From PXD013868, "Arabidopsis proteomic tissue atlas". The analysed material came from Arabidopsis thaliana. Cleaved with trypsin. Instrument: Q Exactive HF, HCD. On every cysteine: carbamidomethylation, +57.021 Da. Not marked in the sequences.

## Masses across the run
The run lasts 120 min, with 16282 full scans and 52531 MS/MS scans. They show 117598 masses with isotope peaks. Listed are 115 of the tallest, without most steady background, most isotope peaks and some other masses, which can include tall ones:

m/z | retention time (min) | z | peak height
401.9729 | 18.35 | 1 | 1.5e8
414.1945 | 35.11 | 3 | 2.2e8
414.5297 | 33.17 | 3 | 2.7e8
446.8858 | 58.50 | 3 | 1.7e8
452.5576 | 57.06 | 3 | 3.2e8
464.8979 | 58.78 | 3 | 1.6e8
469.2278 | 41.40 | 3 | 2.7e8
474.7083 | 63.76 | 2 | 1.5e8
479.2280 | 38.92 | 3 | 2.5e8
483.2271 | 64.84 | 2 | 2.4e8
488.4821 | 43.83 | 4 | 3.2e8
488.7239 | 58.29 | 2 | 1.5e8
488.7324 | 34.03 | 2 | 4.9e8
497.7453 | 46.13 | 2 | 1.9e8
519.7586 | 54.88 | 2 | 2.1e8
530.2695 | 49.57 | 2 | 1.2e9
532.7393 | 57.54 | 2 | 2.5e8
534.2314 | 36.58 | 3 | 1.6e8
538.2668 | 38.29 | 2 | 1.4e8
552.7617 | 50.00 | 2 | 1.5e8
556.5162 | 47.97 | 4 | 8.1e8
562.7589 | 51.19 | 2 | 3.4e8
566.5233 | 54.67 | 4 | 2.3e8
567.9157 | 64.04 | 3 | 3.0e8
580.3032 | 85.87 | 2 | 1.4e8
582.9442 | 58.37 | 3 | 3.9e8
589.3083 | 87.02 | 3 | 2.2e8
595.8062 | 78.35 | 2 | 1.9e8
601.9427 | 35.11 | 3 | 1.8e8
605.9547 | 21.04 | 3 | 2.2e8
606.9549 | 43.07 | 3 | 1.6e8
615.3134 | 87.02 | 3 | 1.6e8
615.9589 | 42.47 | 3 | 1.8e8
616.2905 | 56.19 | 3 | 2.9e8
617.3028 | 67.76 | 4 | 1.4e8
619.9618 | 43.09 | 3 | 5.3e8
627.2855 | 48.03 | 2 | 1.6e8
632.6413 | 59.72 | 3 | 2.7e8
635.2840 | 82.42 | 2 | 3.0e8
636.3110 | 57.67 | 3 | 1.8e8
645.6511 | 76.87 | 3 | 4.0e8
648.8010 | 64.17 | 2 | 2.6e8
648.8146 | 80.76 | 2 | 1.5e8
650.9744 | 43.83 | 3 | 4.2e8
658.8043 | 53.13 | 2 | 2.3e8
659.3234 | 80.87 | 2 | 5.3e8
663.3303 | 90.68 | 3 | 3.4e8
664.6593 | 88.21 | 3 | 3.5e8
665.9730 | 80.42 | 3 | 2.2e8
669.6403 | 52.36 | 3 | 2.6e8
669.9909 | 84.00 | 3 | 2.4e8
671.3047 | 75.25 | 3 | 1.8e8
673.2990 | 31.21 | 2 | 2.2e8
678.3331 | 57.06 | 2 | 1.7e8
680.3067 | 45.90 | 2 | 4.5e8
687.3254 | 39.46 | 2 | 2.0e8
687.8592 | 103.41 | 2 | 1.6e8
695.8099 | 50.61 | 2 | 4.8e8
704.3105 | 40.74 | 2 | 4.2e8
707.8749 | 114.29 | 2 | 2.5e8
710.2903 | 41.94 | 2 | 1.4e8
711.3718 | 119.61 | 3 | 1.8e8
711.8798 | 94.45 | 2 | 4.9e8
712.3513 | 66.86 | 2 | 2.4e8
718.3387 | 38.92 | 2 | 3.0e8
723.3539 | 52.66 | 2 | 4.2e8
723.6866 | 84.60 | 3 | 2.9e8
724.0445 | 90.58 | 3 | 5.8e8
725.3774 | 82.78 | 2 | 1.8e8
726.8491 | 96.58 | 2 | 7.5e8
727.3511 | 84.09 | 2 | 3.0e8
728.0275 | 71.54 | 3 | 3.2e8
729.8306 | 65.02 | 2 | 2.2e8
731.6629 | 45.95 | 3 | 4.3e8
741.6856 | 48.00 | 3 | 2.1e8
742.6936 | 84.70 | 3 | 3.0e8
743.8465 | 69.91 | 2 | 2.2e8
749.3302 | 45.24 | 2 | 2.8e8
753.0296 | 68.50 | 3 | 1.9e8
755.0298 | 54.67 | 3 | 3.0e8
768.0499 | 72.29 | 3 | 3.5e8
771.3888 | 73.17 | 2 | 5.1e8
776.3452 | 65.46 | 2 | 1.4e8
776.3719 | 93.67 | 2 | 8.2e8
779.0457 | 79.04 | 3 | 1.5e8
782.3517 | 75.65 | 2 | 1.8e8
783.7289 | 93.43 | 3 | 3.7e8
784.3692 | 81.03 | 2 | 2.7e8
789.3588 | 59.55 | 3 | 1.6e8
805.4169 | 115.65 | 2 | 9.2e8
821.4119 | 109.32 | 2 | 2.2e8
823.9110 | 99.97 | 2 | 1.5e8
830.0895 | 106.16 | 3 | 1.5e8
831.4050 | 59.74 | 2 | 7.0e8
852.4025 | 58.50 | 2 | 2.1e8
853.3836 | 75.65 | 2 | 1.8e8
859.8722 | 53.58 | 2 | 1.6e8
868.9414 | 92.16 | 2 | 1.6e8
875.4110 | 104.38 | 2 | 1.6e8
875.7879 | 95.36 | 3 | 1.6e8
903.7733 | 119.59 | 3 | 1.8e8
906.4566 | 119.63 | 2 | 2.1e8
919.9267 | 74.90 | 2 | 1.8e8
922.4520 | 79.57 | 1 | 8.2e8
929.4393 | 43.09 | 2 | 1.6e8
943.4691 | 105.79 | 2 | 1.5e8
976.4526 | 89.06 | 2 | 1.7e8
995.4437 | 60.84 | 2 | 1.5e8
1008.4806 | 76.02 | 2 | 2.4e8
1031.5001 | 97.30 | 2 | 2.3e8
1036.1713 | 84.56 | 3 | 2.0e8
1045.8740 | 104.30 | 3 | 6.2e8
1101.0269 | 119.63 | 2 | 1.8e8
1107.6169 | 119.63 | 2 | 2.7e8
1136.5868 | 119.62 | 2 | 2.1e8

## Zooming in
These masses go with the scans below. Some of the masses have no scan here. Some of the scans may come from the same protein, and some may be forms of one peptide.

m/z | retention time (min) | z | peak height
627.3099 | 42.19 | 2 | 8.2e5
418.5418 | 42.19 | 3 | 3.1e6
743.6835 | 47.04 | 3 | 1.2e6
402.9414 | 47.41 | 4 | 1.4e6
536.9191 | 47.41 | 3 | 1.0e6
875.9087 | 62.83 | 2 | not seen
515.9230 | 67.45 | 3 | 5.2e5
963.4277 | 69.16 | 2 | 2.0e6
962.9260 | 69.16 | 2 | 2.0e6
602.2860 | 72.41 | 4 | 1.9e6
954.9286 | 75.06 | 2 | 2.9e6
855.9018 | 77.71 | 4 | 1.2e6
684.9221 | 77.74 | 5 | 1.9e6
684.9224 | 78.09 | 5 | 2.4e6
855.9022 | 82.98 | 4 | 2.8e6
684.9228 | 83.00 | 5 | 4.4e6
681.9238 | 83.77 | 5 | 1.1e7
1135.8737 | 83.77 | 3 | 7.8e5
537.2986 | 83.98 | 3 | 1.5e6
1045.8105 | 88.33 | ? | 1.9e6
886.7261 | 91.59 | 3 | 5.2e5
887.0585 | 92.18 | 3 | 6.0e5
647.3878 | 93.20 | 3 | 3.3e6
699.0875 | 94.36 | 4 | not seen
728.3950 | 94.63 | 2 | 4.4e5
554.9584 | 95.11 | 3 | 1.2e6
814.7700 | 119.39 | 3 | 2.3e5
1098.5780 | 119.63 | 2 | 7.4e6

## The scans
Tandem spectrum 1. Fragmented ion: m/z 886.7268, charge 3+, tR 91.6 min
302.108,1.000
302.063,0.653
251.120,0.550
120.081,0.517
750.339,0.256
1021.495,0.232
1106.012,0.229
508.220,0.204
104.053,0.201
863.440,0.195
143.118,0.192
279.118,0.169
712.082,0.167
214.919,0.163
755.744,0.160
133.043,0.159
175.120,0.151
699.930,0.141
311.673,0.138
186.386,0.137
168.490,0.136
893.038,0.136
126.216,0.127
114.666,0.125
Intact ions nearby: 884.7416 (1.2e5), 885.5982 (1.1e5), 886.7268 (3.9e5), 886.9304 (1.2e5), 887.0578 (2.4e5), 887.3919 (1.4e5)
Sequences that fit: {"MFEDGEHSLGLCFNGTLEINCSK": "possible"}
Explained peaks:
ion	m/z
y4	508.220
y6	750.339
y7	863.440
y9	1021.495
b2	279.118
a2	251.120
imm M	104.053
imm F	120.081
imm C(cam)	133.043

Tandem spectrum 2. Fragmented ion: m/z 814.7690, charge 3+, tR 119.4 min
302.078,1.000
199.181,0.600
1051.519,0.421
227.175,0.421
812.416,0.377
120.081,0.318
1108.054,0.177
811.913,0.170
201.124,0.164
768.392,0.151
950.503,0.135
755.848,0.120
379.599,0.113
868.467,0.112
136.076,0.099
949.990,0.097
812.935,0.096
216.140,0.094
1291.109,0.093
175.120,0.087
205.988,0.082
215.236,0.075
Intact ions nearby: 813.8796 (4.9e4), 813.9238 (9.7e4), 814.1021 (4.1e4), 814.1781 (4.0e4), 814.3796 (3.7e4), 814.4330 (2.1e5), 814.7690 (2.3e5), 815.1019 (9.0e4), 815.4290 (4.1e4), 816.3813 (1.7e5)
Sequences that fit: {"LILSDYISPGSLASFLYDRPGR isolated at M+2": "probable"}
Explained peaks:
ion	m/z
y1	175.120
y14++	768.392
y15++	811.913
y16++	868.467
y17++	949.990
b2	227.175
a2	199.181
internal LS	201.124
imm F	120.081
imm Y	136.076
y15++ iso1	812.416

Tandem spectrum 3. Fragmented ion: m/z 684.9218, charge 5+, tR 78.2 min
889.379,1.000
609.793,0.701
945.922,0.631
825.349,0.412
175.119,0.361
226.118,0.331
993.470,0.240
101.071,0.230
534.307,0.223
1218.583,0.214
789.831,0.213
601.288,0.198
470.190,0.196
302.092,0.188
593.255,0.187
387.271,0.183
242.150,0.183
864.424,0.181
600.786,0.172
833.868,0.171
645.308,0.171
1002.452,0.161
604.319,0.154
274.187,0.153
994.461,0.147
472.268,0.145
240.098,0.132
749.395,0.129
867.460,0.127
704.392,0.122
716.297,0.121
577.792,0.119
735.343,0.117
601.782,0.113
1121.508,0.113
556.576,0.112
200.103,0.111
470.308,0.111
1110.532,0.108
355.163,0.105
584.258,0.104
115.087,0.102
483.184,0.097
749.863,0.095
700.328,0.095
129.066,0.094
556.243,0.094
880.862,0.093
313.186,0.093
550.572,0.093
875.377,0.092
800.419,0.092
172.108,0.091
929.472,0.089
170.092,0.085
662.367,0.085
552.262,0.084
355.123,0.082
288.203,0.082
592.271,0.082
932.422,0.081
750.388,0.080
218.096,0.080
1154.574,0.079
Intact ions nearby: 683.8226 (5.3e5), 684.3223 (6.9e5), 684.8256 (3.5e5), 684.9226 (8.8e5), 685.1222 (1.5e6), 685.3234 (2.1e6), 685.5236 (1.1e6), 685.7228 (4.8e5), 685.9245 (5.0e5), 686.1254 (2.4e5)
Sequences that fit: {"NMGYHHQPEHEAFAQLLQAPQEDSQM[Oxidation]LVR": "confident"}
Explained peaks:
ion	m/z
y1	175.119
y2	274.187
y3	387.271
y4	534.307
y5	662.367
y6	749.395
y7	864.424
y8	993.470
y10	1218.583
y10++	609.793
y11++	645.308
b12++	716.297
b13++	789.831
b14++	825.349
b14+++	550.572
b15++	889.379
b15+++	593.255
b16++	945.922
y4-CH4SO	470.308
y8-CH4SO	929.472
y9-H2O++	552.262
y10-CH4SO	1154.574
y10-CH4SO++	577.792
y10-H2O++	600.786
b15-NH3++	880.862
a2	218.096
internal AQ-CO	172.108
internal AQ	200.103
internal QP	226.118
internal QL	242.150
internal AQL	313.186
internal QPE	355.163
internal PQED	470.190
imm Q	101.071
y10-H2O++ iso1	601.288

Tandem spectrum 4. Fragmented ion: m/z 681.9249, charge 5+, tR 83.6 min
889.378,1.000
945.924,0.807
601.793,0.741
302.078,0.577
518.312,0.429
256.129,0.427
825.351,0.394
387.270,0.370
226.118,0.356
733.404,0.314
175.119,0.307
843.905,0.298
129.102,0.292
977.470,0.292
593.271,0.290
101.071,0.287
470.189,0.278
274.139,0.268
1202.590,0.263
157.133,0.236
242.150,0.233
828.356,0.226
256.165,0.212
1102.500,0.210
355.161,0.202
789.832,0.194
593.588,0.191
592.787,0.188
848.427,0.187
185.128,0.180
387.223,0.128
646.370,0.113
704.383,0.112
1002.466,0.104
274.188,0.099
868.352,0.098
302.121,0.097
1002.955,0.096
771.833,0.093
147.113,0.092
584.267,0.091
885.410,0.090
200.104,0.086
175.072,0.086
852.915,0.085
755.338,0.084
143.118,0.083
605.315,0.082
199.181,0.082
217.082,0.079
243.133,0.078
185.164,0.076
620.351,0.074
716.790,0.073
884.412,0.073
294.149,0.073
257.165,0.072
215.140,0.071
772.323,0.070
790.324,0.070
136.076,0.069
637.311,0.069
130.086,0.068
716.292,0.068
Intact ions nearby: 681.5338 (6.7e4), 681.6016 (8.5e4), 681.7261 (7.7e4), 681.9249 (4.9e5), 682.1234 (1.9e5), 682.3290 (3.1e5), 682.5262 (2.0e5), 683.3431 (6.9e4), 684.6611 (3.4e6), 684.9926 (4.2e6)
Sequences that fit: {"NMGYHHQPEHEAFAQLLQAPQEDSQMLVR isolated at M+1": "probable", "NMGYHHQPEHEAFAQLLQ[Deamidated]APQEDSQMLVR": "unlikely"}
A deamidated peptide is hard to tell from a heavier isotope of the unmodified one.
Explained peaks for the leading candidate:
ion	m/z
y1	175.119
y2	274.188
y3	387.270
y4	518.312
y5	646.370
y6	733.404
y7	848.427
y8	977.470
y10	1202.590
y10++	601.793
y11++	637.311
b5++	302.121
b7	868.352
b12++	716.292
b13++	789.832
b14++	825.351
b15++	889.378
b16++	945.924
b17++	1002.466
y2-NH3	257.165
y10-H2O++	592.787
internal AQ	200.104
internal QP	226.118
internal QL	242.150
internal QPE	355.161
internal PQED	470.189
imm Q	101.071
imm Y	136.076
b12++ iso1	716.790

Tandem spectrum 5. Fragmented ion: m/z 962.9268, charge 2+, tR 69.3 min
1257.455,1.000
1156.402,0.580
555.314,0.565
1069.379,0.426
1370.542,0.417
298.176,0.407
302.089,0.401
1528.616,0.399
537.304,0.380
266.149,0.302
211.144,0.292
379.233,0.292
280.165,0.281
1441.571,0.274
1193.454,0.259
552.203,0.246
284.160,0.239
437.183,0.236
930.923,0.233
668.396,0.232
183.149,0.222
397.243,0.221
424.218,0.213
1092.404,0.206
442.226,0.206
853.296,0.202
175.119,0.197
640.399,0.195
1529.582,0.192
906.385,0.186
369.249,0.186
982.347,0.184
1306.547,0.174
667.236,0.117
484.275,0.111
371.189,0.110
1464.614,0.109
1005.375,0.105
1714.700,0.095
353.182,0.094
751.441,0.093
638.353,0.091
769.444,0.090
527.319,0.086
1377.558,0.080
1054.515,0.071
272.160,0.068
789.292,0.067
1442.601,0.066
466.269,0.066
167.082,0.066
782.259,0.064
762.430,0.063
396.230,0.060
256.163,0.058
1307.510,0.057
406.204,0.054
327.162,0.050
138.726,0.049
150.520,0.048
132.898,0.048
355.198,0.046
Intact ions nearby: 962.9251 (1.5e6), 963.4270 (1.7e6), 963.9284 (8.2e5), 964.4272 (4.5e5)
Sequences that fit: {"LPSVSALTSSEADDDM[Oxidation]DR": "confident"}
Explained peaks:
ion	m/z
y1	175.119
y3	437.183
y4	552.203
y5	667.236
y6	782.259
y7	853.296
y8	982.347
y9	1069.379
y10	1156.402
y11	1257.455
y12	1370.542
y13	1441.571
y14	1528.616
y16	1714.700
y17++	906.385
b2	211.144
b3	298.176
b4	397.243
b5	484.275
b6	555.314
b7	668.396
b8	769.444
y9-CH4SO	1005.375
y10-CH4SO	1092.404
y11-CH4SO	1193.454
y14-CH4SO	1464.614
b3-H2O	280.165
b4-H2O	379.233
b5-H2O	466.269
b6-H2O	537.304
b8-H2O	751.441
a2	183.149
a4	369.249
a6	527.319
a7	640.399
precursor-CH4SO++	930.923
internal PSV-H2O	266.149
internal SAL	272.160
internal PSV	284.160
internal PSVS	371.189
internal PSVSA	442.226

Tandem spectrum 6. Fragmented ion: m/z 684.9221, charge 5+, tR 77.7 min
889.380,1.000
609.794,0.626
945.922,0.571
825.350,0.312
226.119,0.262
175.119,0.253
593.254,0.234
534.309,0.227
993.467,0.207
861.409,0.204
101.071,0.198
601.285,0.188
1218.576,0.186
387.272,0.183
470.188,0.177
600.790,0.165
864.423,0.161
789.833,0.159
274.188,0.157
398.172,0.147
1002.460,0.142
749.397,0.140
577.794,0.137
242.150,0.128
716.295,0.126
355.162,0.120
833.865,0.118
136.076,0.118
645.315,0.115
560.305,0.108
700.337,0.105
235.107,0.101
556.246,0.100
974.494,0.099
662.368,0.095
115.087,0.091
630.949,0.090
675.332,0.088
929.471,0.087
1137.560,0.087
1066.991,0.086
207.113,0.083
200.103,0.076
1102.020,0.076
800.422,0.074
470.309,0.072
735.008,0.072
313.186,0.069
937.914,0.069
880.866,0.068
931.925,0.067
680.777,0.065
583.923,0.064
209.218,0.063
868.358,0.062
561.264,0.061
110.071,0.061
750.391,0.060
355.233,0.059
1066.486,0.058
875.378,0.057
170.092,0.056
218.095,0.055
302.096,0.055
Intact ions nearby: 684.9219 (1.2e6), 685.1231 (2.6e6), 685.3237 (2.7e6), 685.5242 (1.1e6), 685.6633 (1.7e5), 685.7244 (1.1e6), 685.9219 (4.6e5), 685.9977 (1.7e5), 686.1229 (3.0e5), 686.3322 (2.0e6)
The same precursor as scan 3. Recurring here: scan 3's y4, y5, y6, y7, y8, y10, y10++ and y11++.
Sequences that fit: {"NMGYHHQPEHEAFAQLLQAPQEDSQM[Oxidation]LVR": "confident"}
Explained peaks:
ion	m/z
y1	175.119
y2	274.188
y3	387.272
y4	534.309
y5	662.368
y6	749.397
y7	864.423
y8	993.467
y9++	561.264
y10	1218.576
y10++	609.794
y11++	645.315
b7	868.358
b11++	680.777
b12++	716.295
b13++	789.833
b14++	825.350
b15++	889.380
b15+++	593.254
b16++	945.922
b16+++	630.949
b17++	1002.460
b18++	1066.486
b19++	1102.020
b19+++	735.008
y4-CH4SO	470.309
y7-CH4SO	800.422
y8-CH4SO	929.471
y10-CH4SO++	577.794
y10-H2O++	600.790
y10-NH3++	601.285
y12-H2O++	700.337
b15-NH3++	880.866
a2	218.095
internal AQ	200.103
internal QP	226.119
internal QL	242.150
internal AQL	313.186
internal QPE	355.162
internal QLL	355.233
internal PQED	470.188
imm Q	101.071
imm H	110.071
imm Y	136.076
b18++ iso1	1066.991

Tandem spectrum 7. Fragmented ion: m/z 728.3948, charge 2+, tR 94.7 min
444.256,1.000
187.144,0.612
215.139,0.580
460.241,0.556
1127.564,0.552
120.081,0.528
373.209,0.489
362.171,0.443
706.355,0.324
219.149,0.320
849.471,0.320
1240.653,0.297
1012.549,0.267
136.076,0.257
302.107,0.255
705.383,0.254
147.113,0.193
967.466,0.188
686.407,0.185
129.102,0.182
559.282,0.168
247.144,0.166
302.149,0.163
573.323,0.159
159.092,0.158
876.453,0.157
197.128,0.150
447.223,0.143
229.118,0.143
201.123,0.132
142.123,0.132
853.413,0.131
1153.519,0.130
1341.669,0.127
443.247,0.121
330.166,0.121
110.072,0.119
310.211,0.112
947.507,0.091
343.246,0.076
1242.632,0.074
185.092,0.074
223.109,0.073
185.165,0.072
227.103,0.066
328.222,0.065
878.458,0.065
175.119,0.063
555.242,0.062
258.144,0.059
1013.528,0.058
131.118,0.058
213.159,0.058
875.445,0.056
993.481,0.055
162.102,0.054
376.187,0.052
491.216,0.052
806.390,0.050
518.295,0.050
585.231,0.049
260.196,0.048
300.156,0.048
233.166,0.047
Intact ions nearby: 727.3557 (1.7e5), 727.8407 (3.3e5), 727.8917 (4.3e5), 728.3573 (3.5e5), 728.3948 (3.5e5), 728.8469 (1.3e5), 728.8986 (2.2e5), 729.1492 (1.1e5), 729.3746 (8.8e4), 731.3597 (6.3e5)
Sequences that fit: {"LTIDYYLLSPEK isolated at M+1": "confident"}
Explained peaks:
ion	m/z
y1	147.113
y3	373.209
y4	460.241
y5	573.323
y6	686.407
y7	849.471
y8	1012.549
y9	1127.564
y10	1240.653
b2	215.139
b3	328.222
b4	443.247
y1-H2O	129.102
y2-H2O	258.144
b2-H2O	197.128
b3-H2O	310.211
a2	187.144
internal SP	185.092
internal LS	201.123
internal PE	227.103
internal ID	229.118
internal TID	330.166
internal IDYY	555.242
imm Y	136.076

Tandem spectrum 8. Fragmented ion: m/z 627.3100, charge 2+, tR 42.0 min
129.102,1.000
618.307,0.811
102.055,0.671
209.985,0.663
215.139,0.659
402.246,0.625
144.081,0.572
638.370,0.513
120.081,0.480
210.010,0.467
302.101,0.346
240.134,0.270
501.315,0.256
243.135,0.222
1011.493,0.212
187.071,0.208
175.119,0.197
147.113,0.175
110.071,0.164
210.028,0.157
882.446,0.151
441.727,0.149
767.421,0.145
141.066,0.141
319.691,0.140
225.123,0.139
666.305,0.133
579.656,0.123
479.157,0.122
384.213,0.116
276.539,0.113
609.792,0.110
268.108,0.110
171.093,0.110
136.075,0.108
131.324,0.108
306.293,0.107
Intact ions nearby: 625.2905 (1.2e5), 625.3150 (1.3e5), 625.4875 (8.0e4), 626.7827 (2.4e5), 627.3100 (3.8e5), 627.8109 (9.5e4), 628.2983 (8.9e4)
Sequences that fit: {"ELEDEHVLNR": "confident"}
Explained peaks:
ion	m/z
y1	175.119
y3	402.246
y4	501.315
y5	638.370
y5++	319.691
y6	767.421
y6++	384.213
y7	882.446
y7++	441.727
y8	1011.493
b2	243.135
b2-H2O	225.123
a1	102.055
a2	215.139
precursor-H2O++	618.307
imm H	110.071

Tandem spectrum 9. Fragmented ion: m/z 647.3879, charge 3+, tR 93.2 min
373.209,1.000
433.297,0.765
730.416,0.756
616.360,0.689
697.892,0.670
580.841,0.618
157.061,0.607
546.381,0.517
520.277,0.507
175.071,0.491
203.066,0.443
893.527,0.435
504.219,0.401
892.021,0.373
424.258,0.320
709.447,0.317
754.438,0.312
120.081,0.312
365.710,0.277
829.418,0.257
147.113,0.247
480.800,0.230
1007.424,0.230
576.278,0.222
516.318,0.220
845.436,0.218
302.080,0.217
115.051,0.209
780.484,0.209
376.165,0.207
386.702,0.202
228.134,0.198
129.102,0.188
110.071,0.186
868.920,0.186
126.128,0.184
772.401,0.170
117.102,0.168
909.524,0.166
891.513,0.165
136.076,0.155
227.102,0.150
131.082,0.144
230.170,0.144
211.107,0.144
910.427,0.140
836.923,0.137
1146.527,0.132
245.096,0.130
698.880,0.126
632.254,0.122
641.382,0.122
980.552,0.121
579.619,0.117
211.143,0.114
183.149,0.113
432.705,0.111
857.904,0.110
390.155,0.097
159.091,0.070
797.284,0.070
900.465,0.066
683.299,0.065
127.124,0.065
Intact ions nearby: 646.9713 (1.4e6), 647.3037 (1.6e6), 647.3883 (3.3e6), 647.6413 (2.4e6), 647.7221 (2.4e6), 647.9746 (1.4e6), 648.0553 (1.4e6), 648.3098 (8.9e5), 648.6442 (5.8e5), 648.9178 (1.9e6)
Sequences that fit: no reliable match

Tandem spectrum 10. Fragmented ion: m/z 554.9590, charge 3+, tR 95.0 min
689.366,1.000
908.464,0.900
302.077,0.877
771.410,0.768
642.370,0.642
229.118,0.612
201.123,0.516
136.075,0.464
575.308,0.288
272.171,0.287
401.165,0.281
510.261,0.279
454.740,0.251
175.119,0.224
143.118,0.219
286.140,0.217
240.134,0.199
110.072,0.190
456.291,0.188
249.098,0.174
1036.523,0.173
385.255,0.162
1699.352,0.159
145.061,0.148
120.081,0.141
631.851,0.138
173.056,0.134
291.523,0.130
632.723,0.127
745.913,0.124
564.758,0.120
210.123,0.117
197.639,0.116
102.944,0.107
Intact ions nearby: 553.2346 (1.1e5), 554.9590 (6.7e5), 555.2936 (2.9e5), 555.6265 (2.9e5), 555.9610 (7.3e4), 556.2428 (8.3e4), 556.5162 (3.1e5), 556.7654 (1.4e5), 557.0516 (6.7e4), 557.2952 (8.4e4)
Sequences that fit: {"DGLDIIQHEWALPR": "confident"}
Explained peaks:
ion	m/z
y1	175.119
y2	272.171
y3	385.255
y4	456.291
y5	642.370
y6	771.410
y7	908.464
y7++	454.740
y8	1036.523
y9++	575.308
y10++	631.851
y11++	689.366
y12++	745.913
b2	173.056
b3	286.140
b4	401.165
y8-NH3++	510.261
a2	145.061
internal LD-CO	201.123
internal LD	229.118
imm H	110.072

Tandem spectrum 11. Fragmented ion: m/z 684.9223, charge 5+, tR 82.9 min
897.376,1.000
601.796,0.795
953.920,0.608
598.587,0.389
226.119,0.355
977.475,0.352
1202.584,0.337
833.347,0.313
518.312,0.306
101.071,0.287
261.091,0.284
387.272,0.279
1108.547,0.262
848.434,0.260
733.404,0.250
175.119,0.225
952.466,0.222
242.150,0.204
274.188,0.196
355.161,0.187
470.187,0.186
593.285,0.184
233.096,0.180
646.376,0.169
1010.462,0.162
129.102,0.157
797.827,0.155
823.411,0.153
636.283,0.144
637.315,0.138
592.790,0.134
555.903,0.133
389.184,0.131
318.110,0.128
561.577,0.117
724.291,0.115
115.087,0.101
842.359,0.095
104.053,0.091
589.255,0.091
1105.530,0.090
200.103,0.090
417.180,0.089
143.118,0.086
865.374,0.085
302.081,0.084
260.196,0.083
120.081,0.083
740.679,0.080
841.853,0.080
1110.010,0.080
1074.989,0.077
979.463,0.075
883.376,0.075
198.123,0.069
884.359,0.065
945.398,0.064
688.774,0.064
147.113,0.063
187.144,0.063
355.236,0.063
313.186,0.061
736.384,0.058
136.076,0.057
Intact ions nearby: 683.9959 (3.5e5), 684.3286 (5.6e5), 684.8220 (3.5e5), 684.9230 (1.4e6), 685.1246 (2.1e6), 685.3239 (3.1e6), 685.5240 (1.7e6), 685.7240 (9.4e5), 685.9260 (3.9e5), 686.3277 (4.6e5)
Same precursor as scan 6, but 5 min later. A modification may sit on another residue here, which would move the fragments between the two sites. The peaks in common include scan 6's y1, y2 and y3.
Sequences that fit: {"NM[Oxidation]GYHHQPEHEAFAQLLQAPQEDSQMLVR": "confident"}
Explained peaks:
ion	m/z
y1	175.119
y2	274.188
y3	387.272
y4	518.312
y5	646.376
y6	733.404
y7	848.434
y8	977.475
y9	1105.530
y10	1202.584
y10++	601.796
y11++	637.315
b11++	688.774
b12++	724.291
b13++	797.827
b14++	833.347
b14+++	555.903
b15++	897.376
b15+++	598.587
b16++	953.920
b16+++	636.283
b17++	1010.462
b19++	1110.010
y10-H2O++	592.790
y10-NH3++	593.285
b3-NH3	302.081
b16-NH3++	945.398
internal QP-CO	198.123
internal AQ	200.103
internal QP	226.119
internal QL	242.150
internal AQL	313.186
internal QPE	355.161
internal QLL	355.236
internal PQED	470.187
imm Q	101.071
imm M	104.053
imm F	120.081
imm Y	136.076

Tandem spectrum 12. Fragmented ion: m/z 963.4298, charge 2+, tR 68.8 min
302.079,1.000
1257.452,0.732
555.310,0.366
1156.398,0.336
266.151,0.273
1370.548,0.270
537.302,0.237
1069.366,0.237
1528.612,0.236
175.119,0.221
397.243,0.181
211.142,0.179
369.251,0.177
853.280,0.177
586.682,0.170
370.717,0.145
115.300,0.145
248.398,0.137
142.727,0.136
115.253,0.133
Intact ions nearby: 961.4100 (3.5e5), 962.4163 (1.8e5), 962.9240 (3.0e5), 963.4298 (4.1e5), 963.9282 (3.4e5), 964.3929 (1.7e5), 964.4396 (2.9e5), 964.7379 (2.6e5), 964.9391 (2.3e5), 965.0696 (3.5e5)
Sequences that fit: {"LPSVSALTSSEADDDM[Oxidation]DR isolated at M+1": "probable"}
Explained peaks:
ion	m/z
y1	175.119
y9	1069.366
y10	1156.398
y11	1257.452
y12	1370.548
y14	1528.612
b2	211.142
b4	397.243
b6	555.310
b6-H2O	537.302
a4	369.251

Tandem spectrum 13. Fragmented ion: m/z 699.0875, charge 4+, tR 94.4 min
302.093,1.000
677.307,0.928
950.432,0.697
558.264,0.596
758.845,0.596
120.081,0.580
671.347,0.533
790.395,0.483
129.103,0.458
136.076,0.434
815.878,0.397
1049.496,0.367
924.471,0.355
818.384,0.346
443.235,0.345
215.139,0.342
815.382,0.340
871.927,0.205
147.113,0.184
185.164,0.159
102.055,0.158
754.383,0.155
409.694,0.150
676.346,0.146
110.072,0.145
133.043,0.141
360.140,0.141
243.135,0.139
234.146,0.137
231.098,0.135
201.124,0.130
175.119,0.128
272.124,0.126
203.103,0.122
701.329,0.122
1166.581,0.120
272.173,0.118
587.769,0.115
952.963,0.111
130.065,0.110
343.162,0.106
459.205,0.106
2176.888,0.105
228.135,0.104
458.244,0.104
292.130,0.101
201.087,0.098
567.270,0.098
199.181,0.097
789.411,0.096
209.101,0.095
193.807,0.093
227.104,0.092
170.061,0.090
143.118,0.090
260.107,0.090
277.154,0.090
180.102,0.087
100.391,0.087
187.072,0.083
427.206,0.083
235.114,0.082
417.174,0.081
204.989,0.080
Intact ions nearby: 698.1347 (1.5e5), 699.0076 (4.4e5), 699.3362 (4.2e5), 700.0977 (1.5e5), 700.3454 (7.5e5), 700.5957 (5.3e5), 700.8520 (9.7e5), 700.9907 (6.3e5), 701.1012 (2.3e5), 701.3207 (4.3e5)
Sequences that fit: {"KEAQKESEDELNDLLVCLGQEESK isolated at M+2": "probable"}
Explained peaks:
ion	m/z
y1	147.113
y2	234.146
y6	677.307
y7	790.395
y8	950.432
y9	1049.496
b10++	587.769
b12++	701.329
b13++	758.845
b14++	815.382
b15++	871.927
y1-H2O	129.103
internal LND	343.162
internal CLGQ	459.205
imm E	102.055
imm C(cam)	133.043
b14++ iso1	815.878

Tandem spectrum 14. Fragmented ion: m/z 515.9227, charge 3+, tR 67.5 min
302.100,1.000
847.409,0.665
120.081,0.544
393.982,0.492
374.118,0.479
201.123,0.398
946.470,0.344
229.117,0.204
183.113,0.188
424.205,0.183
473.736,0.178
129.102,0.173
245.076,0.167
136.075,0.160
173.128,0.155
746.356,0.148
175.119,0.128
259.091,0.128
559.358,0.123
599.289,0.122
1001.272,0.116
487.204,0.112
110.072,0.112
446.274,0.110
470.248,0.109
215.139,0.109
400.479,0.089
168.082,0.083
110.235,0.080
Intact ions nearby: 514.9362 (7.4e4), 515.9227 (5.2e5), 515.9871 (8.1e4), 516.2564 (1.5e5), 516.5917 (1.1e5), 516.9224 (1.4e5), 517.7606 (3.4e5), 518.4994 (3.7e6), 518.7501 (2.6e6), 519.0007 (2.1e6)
Sequences that fit: {"LDEEIVTFEHASR": "confident"}
Explained peaks:
ion	m/z
y1	175.119
y4	470.248
y5	599.289
y6	746.356
y7	847.409
y7++	424.205
y8	946.470
y8++	473.736
b2	229.117
b4	487.204
a2	201.123
internal DE	245.076
internal EE	259.091
internal DEE	374.118
imm H	110.072
imm F	120.081

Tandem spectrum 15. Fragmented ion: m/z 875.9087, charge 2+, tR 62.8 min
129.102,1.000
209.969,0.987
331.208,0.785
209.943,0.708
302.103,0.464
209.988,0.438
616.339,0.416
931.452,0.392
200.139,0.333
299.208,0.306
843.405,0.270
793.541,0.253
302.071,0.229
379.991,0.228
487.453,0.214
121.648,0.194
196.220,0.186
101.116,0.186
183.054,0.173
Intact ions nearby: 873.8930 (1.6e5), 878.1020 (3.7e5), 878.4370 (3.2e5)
Sequences that fit: {"AKVEEM[Oxidation]DWEGIDGVR isolated at M+1": "probable"}
Explained peaks:
ion	m/z
y3	331.208
y6	616.339
y8	931.452
b2	200.139
b3	299.208
precursor-CH4SO++	843.405

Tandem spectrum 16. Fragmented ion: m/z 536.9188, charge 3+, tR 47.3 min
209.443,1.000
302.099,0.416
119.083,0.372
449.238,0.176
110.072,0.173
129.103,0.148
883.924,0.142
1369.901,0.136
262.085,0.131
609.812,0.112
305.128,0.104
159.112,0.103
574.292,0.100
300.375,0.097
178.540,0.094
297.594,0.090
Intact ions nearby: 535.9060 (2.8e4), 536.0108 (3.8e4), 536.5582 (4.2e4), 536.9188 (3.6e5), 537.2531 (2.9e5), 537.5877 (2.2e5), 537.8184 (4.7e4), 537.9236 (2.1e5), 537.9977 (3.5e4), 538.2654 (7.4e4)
Sequences that fit: {"TCEAVDLELEHHR": "probable"}
Explained peaks:
ion	m/z
y3	449.238
y9++	574.292
y10++	609.812
b2	262.085
imm H	110.072

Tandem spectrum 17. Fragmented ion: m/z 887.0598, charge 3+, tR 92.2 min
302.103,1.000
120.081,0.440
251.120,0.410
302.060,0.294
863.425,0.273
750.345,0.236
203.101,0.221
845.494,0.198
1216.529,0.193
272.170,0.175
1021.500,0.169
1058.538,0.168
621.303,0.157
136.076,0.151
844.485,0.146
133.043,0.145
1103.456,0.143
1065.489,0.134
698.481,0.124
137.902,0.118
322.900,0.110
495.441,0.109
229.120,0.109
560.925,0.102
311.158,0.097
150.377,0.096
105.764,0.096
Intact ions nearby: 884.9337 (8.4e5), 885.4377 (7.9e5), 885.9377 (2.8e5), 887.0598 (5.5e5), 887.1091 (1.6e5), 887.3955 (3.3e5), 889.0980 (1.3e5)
Sequences that fit: {"MFEDGEHSLGLCFNGTLEINCSK isolated at M+1": "likely", "MFEDGEHSLGLCFN[Deamidated]GTLEINCSK": "unlikely"}
A deamidated peptide is hard to tell from a heavier isotope of the unmodified one.
Explained peaks for the leading candidate:
ion	m/z
y5	621.303
y5++	311.158
y6	750.345
y7	863.425
y9	1021.500
b10	1103.456
b11	1216.529
a2	251.120
imm F	120.081
imm C(cam)	133.043

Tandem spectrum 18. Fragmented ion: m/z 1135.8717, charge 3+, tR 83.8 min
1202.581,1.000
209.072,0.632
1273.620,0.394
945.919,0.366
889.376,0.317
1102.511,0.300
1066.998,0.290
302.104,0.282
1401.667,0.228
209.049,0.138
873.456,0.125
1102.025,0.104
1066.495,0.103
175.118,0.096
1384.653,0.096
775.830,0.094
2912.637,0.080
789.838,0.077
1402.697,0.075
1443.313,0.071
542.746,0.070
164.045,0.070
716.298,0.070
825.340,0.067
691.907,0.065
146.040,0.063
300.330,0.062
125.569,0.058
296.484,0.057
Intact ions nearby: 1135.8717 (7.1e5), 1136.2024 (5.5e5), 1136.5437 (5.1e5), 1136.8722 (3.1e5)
Sequences that fit: {"NMGYHHQPEHEAFAQLLQAPQEDSQMLVR isolated at M+1": "probable"}
Explained peaks:
ion	m/z
y1	175.118
y10	1202.581
y11	1273.620
y12	1401.667
b12++	716.298
b13++	789.838
b14++	825.340
b15++	889.376
b16++	945.919
b18++	1066.495
b19++	1102.025
y12-NH3	1384.653
b18++ iso1	1066.998

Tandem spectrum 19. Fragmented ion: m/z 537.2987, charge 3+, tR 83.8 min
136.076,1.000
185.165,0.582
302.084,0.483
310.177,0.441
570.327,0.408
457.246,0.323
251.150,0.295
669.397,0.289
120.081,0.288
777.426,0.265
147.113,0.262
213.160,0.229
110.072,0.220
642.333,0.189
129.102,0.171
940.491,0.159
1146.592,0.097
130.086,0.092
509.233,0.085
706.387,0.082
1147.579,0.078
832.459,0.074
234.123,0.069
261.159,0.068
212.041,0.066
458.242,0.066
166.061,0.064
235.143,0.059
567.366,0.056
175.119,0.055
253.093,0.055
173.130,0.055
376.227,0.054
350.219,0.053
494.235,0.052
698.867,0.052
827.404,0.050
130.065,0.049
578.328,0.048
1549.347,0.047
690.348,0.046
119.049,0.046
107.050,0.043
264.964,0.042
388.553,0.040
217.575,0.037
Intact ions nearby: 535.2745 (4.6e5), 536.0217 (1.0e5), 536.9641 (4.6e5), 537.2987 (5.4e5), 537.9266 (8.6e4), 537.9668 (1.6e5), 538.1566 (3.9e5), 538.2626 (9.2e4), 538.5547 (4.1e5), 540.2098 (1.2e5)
Sequences that fit: {"LVLHDQAYVLFYK isolated at M+1": "confident"}
Explained peaks:
ion	m/z
y1	147.113
y2	310.177
y3	457.246
y4	570.327
y5	669.397
y6	832.459
y9	1146.592
y10++	642.333
y11++	698.867
b2	213.160
b5	578.328
b6	706.387
b7	777.426
b8	940.491
y1-H2O	129.102
y1-NH3	130.086
y11-NH3++	690.348
a2	185.165
internal LH	251.150
internal HD	253.093
internal LF	261.159
internal VLH	350.219
internal LHDQ	494.235
imm H	110.072
imm F	120.081
imm Y	136.076

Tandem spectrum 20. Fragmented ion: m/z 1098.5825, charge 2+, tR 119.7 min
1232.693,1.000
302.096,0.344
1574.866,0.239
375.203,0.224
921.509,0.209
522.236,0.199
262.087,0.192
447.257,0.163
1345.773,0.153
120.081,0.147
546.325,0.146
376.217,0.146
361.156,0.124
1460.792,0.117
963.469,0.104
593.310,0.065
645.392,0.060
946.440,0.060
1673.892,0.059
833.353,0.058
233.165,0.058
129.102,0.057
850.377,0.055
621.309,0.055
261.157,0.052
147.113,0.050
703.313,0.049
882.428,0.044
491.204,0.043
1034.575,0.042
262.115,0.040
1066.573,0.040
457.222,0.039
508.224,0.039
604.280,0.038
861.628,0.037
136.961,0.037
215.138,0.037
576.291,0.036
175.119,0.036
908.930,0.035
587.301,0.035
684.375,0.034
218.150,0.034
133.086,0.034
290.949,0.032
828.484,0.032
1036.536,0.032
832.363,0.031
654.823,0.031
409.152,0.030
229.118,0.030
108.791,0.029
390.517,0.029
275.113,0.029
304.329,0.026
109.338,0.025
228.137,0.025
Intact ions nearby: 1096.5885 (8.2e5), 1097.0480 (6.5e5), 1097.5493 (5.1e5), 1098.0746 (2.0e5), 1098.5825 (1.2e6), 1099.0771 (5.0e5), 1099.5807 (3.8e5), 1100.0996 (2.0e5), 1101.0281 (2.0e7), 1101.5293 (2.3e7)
Sequences that fit: no peptide assigned

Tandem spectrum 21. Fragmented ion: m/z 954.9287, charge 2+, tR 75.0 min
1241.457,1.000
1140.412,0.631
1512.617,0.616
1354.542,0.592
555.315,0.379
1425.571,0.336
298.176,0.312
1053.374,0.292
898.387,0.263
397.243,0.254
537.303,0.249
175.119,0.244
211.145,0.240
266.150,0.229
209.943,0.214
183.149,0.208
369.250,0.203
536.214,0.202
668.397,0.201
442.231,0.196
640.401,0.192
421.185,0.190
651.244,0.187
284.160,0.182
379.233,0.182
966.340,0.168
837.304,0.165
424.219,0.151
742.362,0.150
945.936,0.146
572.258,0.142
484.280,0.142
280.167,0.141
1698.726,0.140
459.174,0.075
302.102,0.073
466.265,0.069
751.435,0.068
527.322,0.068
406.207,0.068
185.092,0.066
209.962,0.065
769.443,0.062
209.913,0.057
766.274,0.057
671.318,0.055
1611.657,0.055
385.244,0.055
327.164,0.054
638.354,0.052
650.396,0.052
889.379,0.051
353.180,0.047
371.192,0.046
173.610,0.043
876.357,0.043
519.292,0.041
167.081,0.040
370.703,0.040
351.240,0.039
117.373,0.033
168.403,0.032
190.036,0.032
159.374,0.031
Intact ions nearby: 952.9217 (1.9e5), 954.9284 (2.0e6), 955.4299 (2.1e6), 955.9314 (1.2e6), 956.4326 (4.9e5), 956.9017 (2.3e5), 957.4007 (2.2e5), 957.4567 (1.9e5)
Relative to scan 5, this peptide measures about 16.00 Da lighter. The peaks in common include scan 5's b2, b3, b4, b5, b6, b7, b8 and y1. Shifted by that mass: that scan's y3 to 421.185, y4 to 536.214, y5 to 651.244, y6 to 766.274, y7 to 837.304.
Sequences that fit: {"LPSVSALTSSEADDDMDR": "confident"}
Explained peaks:
ion	m/z
y1	175.119
y3	421.185
y4	536.214
y5	651.244
y6	766.274
y7	837.304
y8	966.340
y9	1053.374
y10	1140.412
y11	1241.457
y12	1354.542
y13	1425.571
y14	1512.617
y15	1611.657
y16	1698.726
y17++	898.387
b2	211.145
b3	298.176
b4	397.243
b5	484.280
b6	555.315
b7	668.397
b8	769.443
y17-H2O++	889.379
b3-H2O	280.167
b4-H2O	379.233
b5-H2O	466.265
b6-H2O	537.303
b7-H2O	650.396
b8-H2O	751.435
a2	183.149
a4	369.250
a6	527.322
a7	640.401
precursor-H2O++	945.936
internal PS-H2O	167.081
internal PS	185.092
internal PSV-H2O	266.150
internal PSV	284.160
internal PSVS	371.192
internal PSVSA	442.231

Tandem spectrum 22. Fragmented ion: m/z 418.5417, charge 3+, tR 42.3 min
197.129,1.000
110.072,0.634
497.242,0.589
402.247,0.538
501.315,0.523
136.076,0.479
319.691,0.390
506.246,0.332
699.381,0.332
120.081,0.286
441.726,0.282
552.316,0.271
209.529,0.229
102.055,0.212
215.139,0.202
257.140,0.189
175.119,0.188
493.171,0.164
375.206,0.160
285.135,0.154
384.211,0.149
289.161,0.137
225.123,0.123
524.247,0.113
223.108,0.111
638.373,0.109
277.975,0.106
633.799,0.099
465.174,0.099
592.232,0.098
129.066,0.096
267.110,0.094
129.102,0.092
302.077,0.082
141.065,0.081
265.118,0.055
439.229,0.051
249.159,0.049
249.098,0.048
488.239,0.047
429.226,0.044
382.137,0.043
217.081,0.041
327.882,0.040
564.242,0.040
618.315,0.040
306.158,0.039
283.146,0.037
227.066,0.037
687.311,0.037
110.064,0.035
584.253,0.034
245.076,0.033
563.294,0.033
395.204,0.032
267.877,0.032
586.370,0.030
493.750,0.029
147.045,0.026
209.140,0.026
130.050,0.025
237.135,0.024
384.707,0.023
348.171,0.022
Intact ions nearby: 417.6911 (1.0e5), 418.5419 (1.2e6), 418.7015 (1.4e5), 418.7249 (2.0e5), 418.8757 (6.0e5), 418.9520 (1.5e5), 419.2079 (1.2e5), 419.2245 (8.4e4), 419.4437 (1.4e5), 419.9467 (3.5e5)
The same neutral mass as scan 8, at another charge and at about the same time. Recurring here: that scan's y1, y3, y4, y5, y5++, y6++ and y7++.
Sequences that fit: {"ELEDEHVLNR": "confident"}
Explained peaks:
ion	m/z
y1	175.119
y2	289.161
y3	402.247
y4	501.315
y5	638.373
y5++	319.691
y6++	384.211
y7++	441.726
y8++	506.246
y6-H2O++	375.206
y8-H2O++	497.242
b2-H2O	225.123
a1	102.055
a2	215.139
internal HV-CO	209.140
internal ED-CO	217.081
internal ED-H2O	227.066
internal HV	237.135
internal ED	245.076
internal EH-H2O	249.098
internal EH	267.110
internal DEH	382.137
imm H	110.072

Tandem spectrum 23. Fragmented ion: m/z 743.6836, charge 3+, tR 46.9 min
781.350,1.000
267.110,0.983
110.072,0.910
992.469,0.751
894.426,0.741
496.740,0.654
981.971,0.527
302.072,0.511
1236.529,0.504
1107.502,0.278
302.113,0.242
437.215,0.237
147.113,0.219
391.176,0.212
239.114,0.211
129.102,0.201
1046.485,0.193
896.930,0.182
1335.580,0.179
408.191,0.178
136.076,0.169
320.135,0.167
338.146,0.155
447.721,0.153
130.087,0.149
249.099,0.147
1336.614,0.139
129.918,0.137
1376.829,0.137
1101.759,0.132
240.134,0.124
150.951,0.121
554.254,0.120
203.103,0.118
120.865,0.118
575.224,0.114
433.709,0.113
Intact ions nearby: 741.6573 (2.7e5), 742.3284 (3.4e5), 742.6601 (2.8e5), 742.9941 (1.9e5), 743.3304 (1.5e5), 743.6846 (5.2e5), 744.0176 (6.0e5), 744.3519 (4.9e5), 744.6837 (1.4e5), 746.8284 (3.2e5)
Sequences that fit: {"HEAVSEQLVEDPTKEETCK": "confident"}
Explained peaks:
ion	m/z
y1	147.113
y3	408.191
y8	992.469
y8++	496.740
y9	1107.502
y9++	554.254
y10	1236.529
y15++	896.930
y17++	981.971
y18++	1046.485
b2	267.110
b3	338.146
b4	437.215
b7	781.350
b7++	391.176
b8	894.426
b8++	447.721
y1-H2O	129.102
y1-NH3	130.087
b2-H2O	249.099
b3-H2O	320.135
a2	239.114
imm H	110.072

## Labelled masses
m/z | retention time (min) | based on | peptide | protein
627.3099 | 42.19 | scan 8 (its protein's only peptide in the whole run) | ELEDEHVLNR | RING/U-box superfamily protein (F4JWA1) (rests on one peptide)
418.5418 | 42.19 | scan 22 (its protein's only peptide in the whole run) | ELEDEHVLNR | RING/U-box superfamily protein (F4JWA1) (rests on one peptide)
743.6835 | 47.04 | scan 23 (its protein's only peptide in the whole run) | HEAVSEQLVEDPTKEETCK | RECQL2 (rests on one peptide)
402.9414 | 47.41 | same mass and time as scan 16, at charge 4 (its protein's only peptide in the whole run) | TCEAVDLELEHHR | At3g05640 (rests on one peptide)
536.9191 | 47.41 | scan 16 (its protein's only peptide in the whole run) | TCEAVDLELEHHR | At3g05640 (rests on one peptide)
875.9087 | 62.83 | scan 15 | AKVEEM[Oxidation]DWEGIDGVR isolated at M+1 | SEC23F
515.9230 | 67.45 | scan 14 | LDEEIVTFEHASR | T1J1.5
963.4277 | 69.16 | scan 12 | LPSVSALTSSEADDDM[Oxidation]DR isolated at M+1 | T1J1.5
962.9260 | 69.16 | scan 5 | LPSVSALTSSEADDDM[Oxidation]DR | T1J1.5
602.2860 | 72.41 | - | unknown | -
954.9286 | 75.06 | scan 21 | LPSVSALTSSEADDDMDR | T1J1.5
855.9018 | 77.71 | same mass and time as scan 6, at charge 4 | NMGYHHQPEHEAFAQLLQAPQEDSQM[Oxidation]LVR | SEC23F
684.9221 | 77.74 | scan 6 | NMGYHHQPEHEAFAQLLQAPQEDSQM[Oxidation]LVR | SEC23F
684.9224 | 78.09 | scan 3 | NMGYHHQPEHEAFAQLLQAPQEDSQM[Oxidation]LVR | SEC23F
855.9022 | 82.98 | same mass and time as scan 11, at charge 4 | NM[Oxidation]GYHHQPEHEAFAQLLQAPQEDSQMLVR | SEC23F
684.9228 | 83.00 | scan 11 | NM[Oxidation]GYHHQPEHEAFAQLLQAPQEDSQMLVR | SEC23F
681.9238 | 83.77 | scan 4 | NMGYHHQPEHEAFAQLLQAPQEDSQMLVR isolated at M+1 | SEC23F
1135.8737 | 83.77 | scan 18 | NMGYHHQPEHEAFAQLLQAPQEDSQMLVR isolated at M+1 | SEC23F
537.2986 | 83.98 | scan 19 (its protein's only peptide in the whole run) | LVLHDQAYVLFYK isolated at M+1 | UBP24 (rests on one peptide)
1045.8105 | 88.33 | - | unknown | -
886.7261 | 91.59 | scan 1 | MFEDGEHSLGLCFNGTLEINCSK (uncertain) | SEC23F, if the peptide is right
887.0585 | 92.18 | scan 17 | MFEDGEHSLGLCFNGTLEINCSK isolated at M+1 (uncertain) | SEC23F
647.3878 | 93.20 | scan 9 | unknown | -
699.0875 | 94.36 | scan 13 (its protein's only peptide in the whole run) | KEAQKESEDELNDLLVCLGQEESK isolated at M+2 | GC6 (rests on one peptide)
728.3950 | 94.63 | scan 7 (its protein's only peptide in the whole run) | LTIDYYLLSPEK isolated at M+1 | GAUT1 (rests on one peptide)
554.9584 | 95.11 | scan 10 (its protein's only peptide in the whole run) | DGLDIIQHEWALPR | ER membrane protein complex subunit 3 (Q9SU27) (rests on one peptide)
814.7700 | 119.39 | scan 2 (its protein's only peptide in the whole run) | LILSDYISPGSLASFLYDRPGR isolated at M+2 | GHR1 (rests on one peptide)
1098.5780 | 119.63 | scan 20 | unknown | -

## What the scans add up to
- Scans 3, 4, 6, 11, 15, 17 and 18: 3 peptides of Protein transport protein SEC23 F (SEC23F, Q8VXX0). These scans cover residues 8-22, 399-421 and 679-707 of its 772 residues. Scan 1 may belong here too.
- Scans 5, 12, 14 and 21: 2 peptides of Putative WD-repeat membrane protein (T1J1.5, Q9ZPH3). These scans cover residues 219-231 and 673-690 of its 931 residues.